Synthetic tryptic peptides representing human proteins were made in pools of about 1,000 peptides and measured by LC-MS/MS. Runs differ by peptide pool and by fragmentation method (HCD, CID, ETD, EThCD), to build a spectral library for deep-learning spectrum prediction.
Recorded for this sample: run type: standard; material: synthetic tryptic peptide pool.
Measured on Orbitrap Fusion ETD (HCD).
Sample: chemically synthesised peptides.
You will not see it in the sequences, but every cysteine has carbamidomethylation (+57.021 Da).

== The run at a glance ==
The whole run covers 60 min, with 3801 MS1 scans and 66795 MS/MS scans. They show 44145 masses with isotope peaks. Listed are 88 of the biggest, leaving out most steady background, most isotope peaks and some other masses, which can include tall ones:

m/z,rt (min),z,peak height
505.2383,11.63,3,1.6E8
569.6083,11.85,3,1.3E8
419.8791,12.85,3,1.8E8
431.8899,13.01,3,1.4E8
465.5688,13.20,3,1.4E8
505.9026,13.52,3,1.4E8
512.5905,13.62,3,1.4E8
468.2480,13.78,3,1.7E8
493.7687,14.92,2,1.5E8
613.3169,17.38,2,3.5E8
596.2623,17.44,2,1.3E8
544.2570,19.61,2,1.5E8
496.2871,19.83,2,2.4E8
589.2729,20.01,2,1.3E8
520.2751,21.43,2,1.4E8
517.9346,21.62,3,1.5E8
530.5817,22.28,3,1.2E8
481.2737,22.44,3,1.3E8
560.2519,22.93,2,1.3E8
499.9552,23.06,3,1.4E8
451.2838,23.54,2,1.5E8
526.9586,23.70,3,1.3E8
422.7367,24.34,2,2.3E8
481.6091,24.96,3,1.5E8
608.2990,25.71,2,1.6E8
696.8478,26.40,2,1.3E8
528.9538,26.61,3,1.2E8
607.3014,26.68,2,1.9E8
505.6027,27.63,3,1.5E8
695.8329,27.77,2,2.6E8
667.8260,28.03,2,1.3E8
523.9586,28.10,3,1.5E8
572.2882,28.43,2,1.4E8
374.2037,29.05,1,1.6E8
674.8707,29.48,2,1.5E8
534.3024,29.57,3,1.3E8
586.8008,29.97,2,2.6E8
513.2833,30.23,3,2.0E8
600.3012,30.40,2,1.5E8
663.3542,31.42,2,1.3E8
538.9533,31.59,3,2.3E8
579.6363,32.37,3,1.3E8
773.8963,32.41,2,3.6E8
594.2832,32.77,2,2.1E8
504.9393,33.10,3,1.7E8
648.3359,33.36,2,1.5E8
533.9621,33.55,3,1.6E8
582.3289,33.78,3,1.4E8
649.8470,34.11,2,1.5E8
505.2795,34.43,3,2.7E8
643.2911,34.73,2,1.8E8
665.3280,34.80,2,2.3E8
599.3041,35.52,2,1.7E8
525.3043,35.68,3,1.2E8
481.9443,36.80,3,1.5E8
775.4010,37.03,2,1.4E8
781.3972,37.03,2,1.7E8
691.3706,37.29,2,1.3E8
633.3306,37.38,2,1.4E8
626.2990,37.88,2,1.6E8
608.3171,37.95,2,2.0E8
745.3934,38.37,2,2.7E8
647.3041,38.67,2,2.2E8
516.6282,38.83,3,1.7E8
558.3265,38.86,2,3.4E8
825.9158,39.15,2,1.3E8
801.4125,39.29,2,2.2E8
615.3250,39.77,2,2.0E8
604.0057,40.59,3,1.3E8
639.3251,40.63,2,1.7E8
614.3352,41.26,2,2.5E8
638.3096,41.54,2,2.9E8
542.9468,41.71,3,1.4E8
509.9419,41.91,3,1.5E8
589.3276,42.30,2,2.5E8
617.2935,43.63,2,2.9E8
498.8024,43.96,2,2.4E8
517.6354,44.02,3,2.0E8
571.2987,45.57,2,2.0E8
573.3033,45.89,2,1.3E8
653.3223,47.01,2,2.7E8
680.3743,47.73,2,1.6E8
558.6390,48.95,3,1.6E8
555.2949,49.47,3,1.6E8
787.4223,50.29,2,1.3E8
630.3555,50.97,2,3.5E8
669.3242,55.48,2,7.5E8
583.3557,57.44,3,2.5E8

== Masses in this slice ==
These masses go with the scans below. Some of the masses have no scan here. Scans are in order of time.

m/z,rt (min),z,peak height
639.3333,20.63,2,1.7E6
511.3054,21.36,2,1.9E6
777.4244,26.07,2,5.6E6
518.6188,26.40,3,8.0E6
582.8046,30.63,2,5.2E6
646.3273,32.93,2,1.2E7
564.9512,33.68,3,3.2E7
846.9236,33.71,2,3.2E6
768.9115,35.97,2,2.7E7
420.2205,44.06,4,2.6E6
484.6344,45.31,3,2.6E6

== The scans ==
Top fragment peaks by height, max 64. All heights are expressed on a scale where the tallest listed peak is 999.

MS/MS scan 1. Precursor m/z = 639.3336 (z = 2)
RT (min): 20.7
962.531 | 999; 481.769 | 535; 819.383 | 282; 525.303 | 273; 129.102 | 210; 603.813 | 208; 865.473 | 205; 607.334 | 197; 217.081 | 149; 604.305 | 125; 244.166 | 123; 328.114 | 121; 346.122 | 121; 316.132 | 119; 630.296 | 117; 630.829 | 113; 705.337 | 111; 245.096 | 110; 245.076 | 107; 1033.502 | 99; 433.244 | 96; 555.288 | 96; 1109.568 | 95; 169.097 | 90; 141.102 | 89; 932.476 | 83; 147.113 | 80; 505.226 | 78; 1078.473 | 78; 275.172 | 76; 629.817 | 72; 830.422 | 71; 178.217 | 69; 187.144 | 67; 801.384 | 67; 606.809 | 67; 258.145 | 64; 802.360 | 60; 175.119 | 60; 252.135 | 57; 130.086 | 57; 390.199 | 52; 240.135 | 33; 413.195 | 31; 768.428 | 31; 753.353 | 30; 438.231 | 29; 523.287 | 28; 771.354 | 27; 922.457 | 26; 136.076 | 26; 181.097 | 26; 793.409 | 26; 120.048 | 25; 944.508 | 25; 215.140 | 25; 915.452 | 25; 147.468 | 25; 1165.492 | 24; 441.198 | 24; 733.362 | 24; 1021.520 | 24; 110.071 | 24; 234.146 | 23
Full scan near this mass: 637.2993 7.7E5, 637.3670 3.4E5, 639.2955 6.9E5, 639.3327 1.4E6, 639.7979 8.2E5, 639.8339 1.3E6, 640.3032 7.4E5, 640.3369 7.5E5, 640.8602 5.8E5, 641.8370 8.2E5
Match: APM[Oxidation]PPAATPPSPK
Match probability: 99%
Assigned peaks:
147.113 y1+
244.166 y2+
525.303 y5+
768.428 y8+
865.473 y9+
433.244 y9++
962.531 y10+
481.769 y10++
1109.568 y11+
555.288 y11++
603.813 y12++
169.097 b2+
316.132 b3+
753.353 b8+
129.102 y1-H2O+
130.086 y1-NH3+
523.287 y11-CH4SO++
252.135 b3-CH4SO+
141.102 a2+
607.334 precursor-CH4SO++
240.135 int(PAA)
245.096 int(PM[Oxidation])
438.231 int(PPAAT)
604.305 y12++ iso1

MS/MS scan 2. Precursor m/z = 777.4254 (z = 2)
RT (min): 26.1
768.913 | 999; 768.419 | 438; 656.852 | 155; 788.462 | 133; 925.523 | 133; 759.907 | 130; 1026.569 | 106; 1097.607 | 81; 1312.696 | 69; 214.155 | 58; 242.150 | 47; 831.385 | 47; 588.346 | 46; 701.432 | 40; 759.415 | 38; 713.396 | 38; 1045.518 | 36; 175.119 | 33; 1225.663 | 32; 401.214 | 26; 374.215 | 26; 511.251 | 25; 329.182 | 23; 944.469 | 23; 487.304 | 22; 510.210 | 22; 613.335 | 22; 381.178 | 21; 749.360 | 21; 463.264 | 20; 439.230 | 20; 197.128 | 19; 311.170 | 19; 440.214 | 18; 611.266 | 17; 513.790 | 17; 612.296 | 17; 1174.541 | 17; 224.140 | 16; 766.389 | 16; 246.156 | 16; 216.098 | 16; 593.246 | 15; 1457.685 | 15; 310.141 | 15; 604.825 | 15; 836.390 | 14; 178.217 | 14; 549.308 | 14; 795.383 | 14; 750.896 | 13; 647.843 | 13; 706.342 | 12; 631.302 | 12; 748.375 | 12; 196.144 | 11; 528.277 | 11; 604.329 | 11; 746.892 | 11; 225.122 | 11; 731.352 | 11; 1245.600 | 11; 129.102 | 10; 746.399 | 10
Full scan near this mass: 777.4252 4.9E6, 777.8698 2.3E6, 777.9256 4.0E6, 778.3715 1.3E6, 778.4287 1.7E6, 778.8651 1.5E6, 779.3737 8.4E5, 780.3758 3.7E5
Match: QLSQATHSLTLQAR
Match probability: 99%
Assigned peaks:
175.119 y1+
246.156 y2+
374.215 y3+
487.304 y4+
588.346 y5+
701.432 y6+
788.462 y7+
925.523 y8+
463.264 y8++
1026.569 y9+
513.790 y9++
1097.607 y10+
549.308 y10++
1225.663 y11+
613.335 y11++
1312.696 y12+
656.852 y12++
713.396 y13++
242.150 b2+
329.182 b3+
528.277 b5+
766.389 b7+
604.329 y11-H2O++
604.825 y11-NH3++
647.843 y12-H2O++
224.140 b2-H2O+
225.122 b2-NH3+
311.170 b3-H2O+
439.230 b4-H2O+
440.214 b4-NH3+
511.251 b5-NH3+
612.296 b6-NH3+
748.375 b7-H2O+
749.360 b7-NH3+
836.390 b8-NH3+
214.155 a2+
768.419 precursor-H2O++
768.913 precursor-NH3++
216.098 int(SQ)

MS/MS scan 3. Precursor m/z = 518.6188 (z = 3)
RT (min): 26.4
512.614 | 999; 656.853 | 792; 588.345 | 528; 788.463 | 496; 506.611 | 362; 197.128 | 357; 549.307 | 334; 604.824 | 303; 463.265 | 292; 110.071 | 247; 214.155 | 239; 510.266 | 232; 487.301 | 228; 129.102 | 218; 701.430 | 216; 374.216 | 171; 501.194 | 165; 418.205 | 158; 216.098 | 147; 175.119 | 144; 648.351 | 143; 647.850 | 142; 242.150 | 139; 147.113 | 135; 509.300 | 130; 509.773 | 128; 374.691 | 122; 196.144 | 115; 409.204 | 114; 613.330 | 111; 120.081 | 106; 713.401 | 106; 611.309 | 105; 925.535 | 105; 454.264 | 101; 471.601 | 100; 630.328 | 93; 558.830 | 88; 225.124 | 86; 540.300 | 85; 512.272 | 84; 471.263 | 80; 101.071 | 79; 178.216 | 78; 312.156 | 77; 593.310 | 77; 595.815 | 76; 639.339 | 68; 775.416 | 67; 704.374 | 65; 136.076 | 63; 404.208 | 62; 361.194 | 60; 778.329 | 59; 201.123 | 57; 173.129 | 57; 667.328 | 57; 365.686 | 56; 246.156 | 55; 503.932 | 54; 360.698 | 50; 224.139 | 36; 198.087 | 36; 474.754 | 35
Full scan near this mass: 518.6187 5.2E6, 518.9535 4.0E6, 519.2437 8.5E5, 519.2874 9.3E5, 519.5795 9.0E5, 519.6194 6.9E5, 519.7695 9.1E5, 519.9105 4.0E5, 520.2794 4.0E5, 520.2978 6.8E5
Same neutral mass as scan 2, at another charge and at about the same time. The peaks in common include that scan's y5+, y6+, y7+, y8++, y10++, y11++, y12++ and y13++.
Match: QLSQATHSLTLQAR
Match probability: 99%
Assigned peaks:
175.119 y1+
246.156 y2+
374.216 y3+
487.301 y4+
588.345 y5+
701.430 y6+
788.463 y7+
463.265 y8++
549.307 y10++
613.330 y11++
656.853 y12++
713.401 y13++
242.150 b2+
454.264 y8-H2O++
540.300 y10-H2O++
604.824 y11-NH3++
647.850 y12-H2O++
224.139 b2-H2O+
225.124 b2-NH3+
312.156 b3-NH3+
510.266 b5-H2O+
611.309 b6-H2O+
374.691 b7-H2O++
418.205 b8-H2O++
474.754 b9-H2O++
101.071 a1+
214.155 a2+
512.614 precursor-H2O+++
173.129 int(LS-CO)
198.087 int(SQ-H2O)
201.123 int(LS)
216.098 int(SQ)
110.071 imm H
648.351 y12-H2O++ iso1

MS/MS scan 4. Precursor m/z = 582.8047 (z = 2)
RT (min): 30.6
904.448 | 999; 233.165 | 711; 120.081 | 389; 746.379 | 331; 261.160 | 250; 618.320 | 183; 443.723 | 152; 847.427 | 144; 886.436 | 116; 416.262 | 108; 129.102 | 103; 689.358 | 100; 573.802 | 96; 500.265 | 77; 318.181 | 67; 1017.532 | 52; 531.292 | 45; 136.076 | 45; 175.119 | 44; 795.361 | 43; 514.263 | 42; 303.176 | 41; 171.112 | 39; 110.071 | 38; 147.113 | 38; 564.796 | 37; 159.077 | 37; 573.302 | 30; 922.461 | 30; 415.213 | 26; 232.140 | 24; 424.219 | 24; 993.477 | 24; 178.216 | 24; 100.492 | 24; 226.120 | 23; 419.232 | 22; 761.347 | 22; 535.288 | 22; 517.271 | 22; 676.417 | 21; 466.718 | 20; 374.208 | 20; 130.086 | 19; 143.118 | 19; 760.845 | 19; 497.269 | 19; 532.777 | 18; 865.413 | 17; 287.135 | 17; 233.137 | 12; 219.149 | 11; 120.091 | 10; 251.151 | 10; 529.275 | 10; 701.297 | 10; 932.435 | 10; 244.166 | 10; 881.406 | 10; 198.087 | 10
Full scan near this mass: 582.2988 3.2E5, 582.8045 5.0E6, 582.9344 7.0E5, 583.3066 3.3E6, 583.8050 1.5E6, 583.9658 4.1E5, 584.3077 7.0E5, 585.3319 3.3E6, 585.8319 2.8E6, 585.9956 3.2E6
Match: FLGTGASDLAGR
Match probability: 99%
Assigned peaks:
175.119 y1+
232.140 y2+
303.176 y3+
416.262 y4+
531.292 y5+
618.320 y6+
689.358 y7+
746.379 y8+
847.427 y9+
424.219 y9++
904.448 y10+
1017.532 y11+
261.160 b2+
318.181 b3+
419.232 b4+
514.263 y5-NH3+
415.213 y9-H2O++
886.436 y10-H2O+
443.723 y10-H2O++
500.265 y11-H2O++
529.275 b6-H2O+
233.165 a2+
573.802 precursor-H2O++
143.118 int(LG-CO)
159.077 int(GT)
171.112 int(LG)
287.135 int(GTGA)
120.081 imm F

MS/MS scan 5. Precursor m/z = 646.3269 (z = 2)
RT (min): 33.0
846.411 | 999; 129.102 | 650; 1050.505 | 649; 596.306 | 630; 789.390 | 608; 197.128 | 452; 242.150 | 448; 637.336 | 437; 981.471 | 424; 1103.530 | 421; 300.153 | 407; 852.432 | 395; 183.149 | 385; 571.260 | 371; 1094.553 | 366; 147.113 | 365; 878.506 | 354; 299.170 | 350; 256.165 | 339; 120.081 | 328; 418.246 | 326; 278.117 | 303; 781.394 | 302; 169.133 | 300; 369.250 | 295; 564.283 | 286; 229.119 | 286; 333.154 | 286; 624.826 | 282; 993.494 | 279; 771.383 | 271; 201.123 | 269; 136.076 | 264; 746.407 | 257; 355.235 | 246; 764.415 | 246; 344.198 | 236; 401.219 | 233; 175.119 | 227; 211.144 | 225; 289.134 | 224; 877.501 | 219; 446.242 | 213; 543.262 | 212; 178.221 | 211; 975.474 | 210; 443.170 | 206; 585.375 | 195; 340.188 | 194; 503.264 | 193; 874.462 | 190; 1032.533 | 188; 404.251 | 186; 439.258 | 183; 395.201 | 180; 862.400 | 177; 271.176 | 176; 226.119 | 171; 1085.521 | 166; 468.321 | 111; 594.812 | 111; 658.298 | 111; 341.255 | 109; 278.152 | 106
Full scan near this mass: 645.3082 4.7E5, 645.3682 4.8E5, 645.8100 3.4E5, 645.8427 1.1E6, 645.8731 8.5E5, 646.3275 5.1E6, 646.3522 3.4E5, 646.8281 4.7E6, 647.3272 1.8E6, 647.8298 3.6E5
Match: GALGFGPQCKSIG
Match probability: 99%
Assigned peaks:
404.251 y4+
564.283 y5+
789.390 y7+
395.201 y7++
846.411 y8+
993.494 y9+
1050.505 y10+
242.150 b3+
299.170 b4+
446.242 b5+
503.264 b6+
1103.530 b11+
771.383 y7-H2O+
975.474 y9-H2O+
1085.521 b11-H2O+
543.262 b11-H2O++
271.176 a4+
418.246 a5+
637.336 precursor-H2O++
443.170 int(GPQC)
120.081 imm F

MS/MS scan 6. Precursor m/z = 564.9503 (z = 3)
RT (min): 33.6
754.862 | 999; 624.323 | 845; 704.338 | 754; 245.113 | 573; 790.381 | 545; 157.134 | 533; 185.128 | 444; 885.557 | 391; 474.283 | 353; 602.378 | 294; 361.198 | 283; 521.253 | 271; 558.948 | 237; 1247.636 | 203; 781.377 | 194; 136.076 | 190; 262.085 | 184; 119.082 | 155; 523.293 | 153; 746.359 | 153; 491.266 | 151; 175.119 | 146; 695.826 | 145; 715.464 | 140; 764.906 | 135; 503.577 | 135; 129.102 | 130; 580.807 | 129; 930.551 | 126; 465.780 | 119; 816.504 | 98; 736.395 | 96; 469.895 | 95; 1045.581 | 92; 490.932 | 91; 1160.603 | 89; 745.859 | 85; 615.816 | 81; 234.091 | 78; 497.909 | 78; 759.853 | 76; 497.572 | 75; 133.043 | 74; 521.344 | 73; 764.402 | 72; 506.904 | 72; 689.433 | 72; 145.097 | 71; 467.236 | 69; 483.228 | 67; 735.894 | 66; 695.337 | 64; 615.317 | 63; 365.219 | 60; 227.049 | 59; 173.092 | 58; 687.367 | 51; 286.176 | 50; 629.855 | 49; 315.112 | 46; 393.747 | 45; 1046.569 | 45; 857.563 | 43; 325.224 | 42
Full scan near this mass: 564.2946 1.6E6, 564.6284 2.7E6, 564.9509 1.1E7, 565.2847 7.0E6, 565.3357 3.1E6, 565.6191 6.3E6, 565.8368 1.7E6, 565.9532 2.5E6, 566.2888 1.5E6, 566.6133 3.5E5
Match: IATCSDDNTLKIWR
Match probability: 99%
Assigned peaks:
175.119 y1+
361.198 y2+
474.283 y3+
602.378 y4+
715.464 y5+
816.504 y6+
930.551 y7+
465.780 y7++
1045.581 y8+
523.293 y8++
1160.603 y9+
580.807 y9++
1247.636 y10+
624.323 y10++
704.338 y11++
469.895 y11+++
754.862 y12++
503.577 y12+++
790.381 y13++
185.128 b2+
286.176 b3+
615.317 y10-H2O++
615.816 y10-NH3++
695.337 y11-H2O++
695.826 y11-NH3++
745.859 y12-H2O++
781.377 y13-H2O++
157.134 a2+
558.948 precursor-H2O+++
145.097 int(AT-CO)
173.092 int(AT)
234.091 int(TC-CO)
262.085 int(TC)
133.043 imm C(cam)
746.359 y12-H2O++ iso1
1046.569 y8+ iso1

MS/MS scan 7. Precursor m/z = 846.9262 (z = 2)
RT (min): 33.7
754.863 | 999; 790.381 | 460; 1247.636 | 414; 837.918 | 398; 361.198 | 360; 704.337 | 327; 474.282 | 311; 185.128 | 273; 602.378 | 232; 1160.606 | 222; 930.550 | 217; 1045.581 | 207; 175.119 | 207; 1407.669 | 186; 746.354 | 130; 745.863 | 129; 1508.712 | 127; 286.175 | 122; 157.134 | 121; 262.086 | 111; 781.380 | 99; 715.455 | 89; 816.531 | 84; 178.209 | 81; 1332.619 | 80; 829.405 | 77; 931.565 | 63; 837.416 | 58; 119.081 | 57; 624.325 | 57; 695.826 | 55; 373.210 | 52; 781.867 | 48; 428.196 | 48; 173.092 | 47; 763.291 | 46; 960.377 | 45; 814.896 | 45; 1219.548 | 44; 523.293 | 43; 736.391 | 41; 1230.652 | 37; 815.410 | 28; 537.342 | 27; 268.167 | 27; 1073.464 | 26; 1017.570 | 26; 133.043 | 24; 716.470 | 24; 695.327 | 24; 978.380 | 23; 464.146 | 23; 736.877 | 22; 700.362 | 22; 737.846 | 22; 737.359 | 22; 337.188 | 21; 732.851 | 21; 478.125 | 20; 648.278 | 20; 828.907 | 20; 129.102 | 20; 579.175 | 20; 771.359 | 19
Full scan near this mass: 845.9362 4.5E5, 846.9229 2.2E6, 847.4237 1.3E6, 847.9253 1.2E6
Same neutral mass as scan 6, in a different charge state and at about the same time. Shared peaks include that scan's y8+, y8++, y9+, y10+, y10++, y11++, y12++ and y13++.
Match: IATCSDDNTLKIWR
Match probability: 99%
Assigned peaks:
175.119 y1+
361.198 y2+
474.282 y3+
602.378 y4+
715.455 y5+
930.550 y7+
1045.581 y8+
523.293 y8++
1160.606 y9+
1247.636 y10+
624.325 y10++
1407.669 y11+
704.337 y11++
1508.712 y12+
754.863 y12++
790.381 y13++
185.128 b2+
286.175 b3+
763.291 b7+
978.380 b9+
1219.548 b11+
695.327 y11-H2O++
695.826 y11-NH3++
745.863 y12-H2O++
746.354 y12-NH3++
781.380 y13-H2O++
781.867 y13-NH3++
268.167 b3-H2O+
428.196 b4-H2O+
960.377 b9-H2O+
1073.464 b10-H2O+
157.134 a2+
837.918 precursor-H2O++
173.092 int(AT)
262.086 int(TC)
464.146 int(TCSD)
478.125 int(CSDD)
133.043 imm C(cam)
716.470 y5+ iso1
931.565 y7+ iso1

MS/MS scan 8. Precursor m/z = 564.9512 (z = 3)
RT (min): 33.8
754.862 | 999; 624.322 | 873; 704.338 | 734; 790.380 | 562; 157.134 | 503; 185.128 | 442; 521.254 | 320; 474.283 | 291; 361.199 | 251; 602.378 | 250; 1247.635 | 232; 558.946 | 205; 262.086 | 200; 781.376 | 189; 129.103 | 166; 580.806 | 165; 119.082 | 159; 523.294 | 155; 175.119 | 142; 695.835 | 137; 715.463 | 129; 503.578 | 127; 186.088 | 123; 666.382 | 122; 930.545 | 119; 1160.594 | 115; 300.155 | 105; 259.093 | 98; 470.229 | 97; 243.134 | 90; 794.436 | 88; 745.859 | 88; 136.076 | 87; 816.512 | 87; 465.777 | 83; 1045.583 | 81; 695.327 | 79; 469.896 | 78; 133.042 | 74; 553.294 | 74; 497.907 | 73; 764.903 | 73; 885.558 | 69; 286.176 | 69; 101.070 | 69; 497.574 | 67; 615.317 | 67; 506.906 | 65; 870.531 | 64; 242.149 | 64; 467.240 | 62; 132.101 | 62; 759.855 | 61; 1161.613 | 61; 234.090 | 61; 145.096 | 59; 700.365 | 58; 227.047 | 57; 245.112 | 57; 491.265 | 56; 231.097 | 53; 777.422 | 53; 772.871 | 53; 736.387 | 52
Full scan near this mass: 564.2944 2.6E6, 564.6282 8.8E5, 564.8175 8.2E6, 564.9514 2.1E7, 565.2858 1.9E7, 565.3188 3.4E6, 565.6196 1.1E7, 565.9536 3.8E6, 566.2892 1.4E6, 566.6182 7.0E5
The same precursor as scan 6 and at about the same time. Recurring here: scan 6's y9++, y10+, y10++, y11++, y11+++, y12++, y12+++ and y13++.
Match: IATCSDDNTLKIWR
Match probability: 99%
Assigned peaks:
175.119 y1+
361.199 y2+
474.283 y3+
602.378 y4+
715.463 y5+
816.512 y6+
930.545 y7+
465.777 y7++
1045.583 y8+
523.294 y8++
1160.594 y9+
580.806 y9++
1247.635 y10+
624.322 y10++
704.338 y11++
469.896 y11+++
754.862 y12++
503.578 y12+++
790.380 y13++
185.128 b2+
286.176 b3+
615.317 y10-H2O++
695.327 y11-H2O++
745.859 y12-H2O++
781.376 y13-H2O++
157.134 a2+
558.946 precursor-H2O+++
234.090 int(TC-CO)
262.086 int(TC)
133.042 imm C(cam)
470.229 y11+++ iso1
1161.613 y9+ iso1

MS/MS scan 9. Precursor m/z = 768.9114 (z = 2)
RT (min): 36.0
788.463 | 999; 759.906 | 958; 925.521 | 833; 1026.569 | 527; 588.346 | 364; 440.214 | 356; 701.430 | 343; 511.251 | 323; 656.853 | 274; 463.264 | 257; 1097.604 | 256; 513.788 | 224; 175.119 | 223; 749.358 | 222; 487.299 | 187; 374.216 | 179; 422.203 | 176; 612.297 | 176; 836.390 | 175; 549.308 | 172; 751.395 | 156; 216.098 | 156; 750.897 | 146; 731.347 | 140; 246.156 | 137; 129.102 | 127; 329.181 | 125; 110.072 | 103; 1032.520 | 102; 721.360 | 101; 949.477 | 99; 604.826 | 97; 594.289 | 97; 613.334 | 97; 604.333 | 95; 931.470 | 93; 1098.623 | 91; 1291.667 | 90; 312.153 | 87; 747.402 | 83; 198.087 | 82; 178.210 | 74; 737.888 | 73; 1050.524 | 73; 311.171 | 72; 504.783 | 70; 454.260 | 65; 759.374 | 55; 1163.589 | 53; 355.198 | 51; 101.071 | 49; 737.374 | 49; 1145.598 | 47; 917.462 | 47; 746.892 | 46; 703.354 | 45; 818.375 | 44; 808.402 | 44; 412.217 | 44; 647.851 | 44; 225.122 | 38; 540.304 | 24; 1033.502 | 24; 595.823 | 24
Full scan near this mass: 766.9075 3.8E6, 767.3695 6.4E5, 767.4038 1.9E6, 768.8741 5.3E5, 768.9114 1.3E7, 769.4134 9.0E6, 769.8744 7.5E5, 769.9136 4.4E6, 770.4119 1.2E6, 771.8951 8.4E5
Against scan 3, this peptide measures about 17.03 Da lighter. Recurring here: scan 3's y4+, y5+, y6+, y7+, y8++, y10++, y11++ and y12++. Moved by the same mass: that scan's b2+ to 225.122.
Match: [Gln->pyro-Glu]-QLSQATHSLTLQAR
Match probability: 99%
Assigned peaks:
175.119 y1+
246.156 y2+
374.216 y3+
487.299 y4+
588.346 y5+
701.430 y6+
788.463 y7+
925.521 y8+
463.264 y8++
1026.569 y9+
513.788 y9++
1097.604 y10+
549.308 y10++
613.334 y11++
656.853 y12++
225.122 b2+
312.153 b3+
440.214 b4+
511.251 b5+
612.297 b6+
749.358 b7+
836.390 b8+
949.477 b9+
1050.524 b10+
1291.667 b12+
454.260 y8-H2O++
504.783 y9-H2O++
540.304 y10-H2O++
604.333 y11-H2O++
604.826 y11-NH3++
647.851 y12-H2O++
422.203 b4-H2O+
594.289 b6-H2O+
731.347 b7-H2O+
818.375 b8-H2O+
931.470 b9-H2O+
1032.520 b10-H2O+
1033.502 b10-NH3+
1145.598 b11-H2O+
412.217 a4+
721.360 a7+
808.402 a8+
759.906 precursor-H2O++
198.087 int(SQ-H2O)
216.098 int(SQ)
311.171 int(LSQ-H2O)
329.181 int(LSQ)
101.071 imm Q
110.072 imm H
1098.623 y10+ iso1

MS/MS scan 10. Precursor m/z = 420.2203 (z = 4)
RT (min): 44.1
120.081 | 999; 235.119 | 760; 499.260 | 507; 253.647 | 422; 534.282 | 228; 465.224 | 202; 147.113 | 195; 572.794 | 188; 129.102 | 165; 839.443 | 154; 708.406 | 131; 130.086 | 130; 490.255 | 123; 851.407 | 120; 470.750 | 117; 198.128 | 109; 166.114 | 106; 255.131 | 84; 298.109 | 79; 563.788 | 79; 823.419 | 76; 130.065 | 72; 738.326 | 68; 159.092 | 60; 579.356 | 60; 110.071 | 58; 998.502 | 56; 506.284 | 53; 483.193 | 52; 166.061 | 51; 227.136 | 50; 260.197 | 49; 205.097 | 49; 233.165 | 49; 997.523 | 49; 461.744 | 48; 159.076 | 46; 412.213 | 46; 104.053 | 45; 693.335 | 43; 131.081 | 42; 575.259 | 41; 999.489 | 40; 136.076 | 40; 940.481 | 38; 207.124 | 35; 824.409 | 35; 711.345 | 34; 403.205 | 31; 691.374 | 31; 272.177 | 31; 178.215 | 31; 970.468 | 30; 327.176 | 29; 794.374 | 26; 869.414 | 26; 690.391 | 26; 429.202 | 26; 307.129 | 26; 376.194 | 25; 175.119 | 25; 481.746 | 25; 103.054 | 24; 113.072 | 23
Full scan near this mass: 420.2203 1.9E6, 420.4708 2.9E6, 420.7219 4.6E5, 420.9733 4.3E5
Match: PHWLFGTMERYLK
Match probability: 99%
Assigned peaks:
147.113 y1+
260.197 y2+
579.356 y4+
708.406 y5+
940.481 y7+
470.750 y7++
997.523 y8+
499.260 y8++
572.794 y9++
235.119 b2+
534.282 b4+
970.468 b8+
129.102 y1-H2O+
130.086 y1-NH3+
690.391 y5-H2O+
691.374 y5-NH3+
461.744 y7-H2O++
490.255 y8-H2O++
563.788 y9-H2O++
207.124 a2+
506.284 a4+
839.443 precursor++
131.081 int(GT-CO)
159.076 int(GT)
205.097 int(FG)
104.053 imm M
110.071 imm H
120.081 imm F
136.076 imm Y
159.092 imm W

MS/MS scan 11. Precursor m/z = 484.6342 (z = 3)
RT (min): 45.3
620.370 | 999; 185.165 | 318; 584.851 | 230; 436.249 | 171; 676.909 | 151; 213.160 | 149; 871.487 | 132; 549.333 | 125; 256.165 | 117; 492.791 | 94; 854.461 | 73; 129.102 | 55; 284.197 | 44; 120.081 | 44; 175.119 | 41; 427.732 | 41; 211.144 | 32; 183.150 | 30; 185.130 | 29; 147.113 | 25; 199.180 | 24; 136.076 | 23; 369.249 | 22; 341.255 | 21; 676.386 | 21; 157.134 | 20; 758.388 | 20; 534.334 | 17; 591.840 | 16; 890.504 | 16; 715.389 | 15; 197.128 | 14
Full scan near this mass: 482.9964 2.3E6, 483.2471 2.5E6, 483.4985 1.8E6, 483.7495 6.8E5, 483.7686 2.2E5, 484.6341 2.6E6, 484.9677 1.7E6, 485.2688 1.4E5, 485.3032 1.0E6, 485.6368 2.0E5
Match: VLAALLPVTGRWR
Match probability: 99%
Assigned peaks:
175.119 y1+
871.487 y7+
436.249 y7++
492.791 y8++
549.333 y9++
584.851 y10++
620.370 y11++
676.909 y12++
213.160 b2+
284.197 b3+
854.461 y7-NH3+
427.732 y7-NH3++
185.165 a2+
157.134 int(LA-CO)
183.150 int(LP-CO)
185.130 int(LA)
197.128 int(PV)
211.144 int(LP)
256.165 int(LAA)
369.249 int(LAAL)

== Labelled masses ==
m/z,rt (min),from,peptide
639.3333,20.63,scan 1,APM[Oxidation]PPAATPPSPK
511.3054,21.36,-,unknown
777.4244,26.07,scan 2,QLSQATHSLTLQAR
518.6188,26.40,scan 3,QLSQATHSLTLQAR
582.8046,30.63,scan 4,FLGTGASDLAGR
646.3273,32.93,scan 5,GALGFGPQCKSIG
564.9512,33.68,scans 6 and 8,IATCSDDNTLKIWR
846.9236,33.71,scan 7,IATCSDDNTLKIWR
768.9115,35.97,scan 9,[Gln->pyro-Glu]-QLSQATHSLTLQAR
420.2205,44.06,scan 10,PHWLFGTMERYLK
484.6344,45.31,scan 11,VLAALLPVTGRWR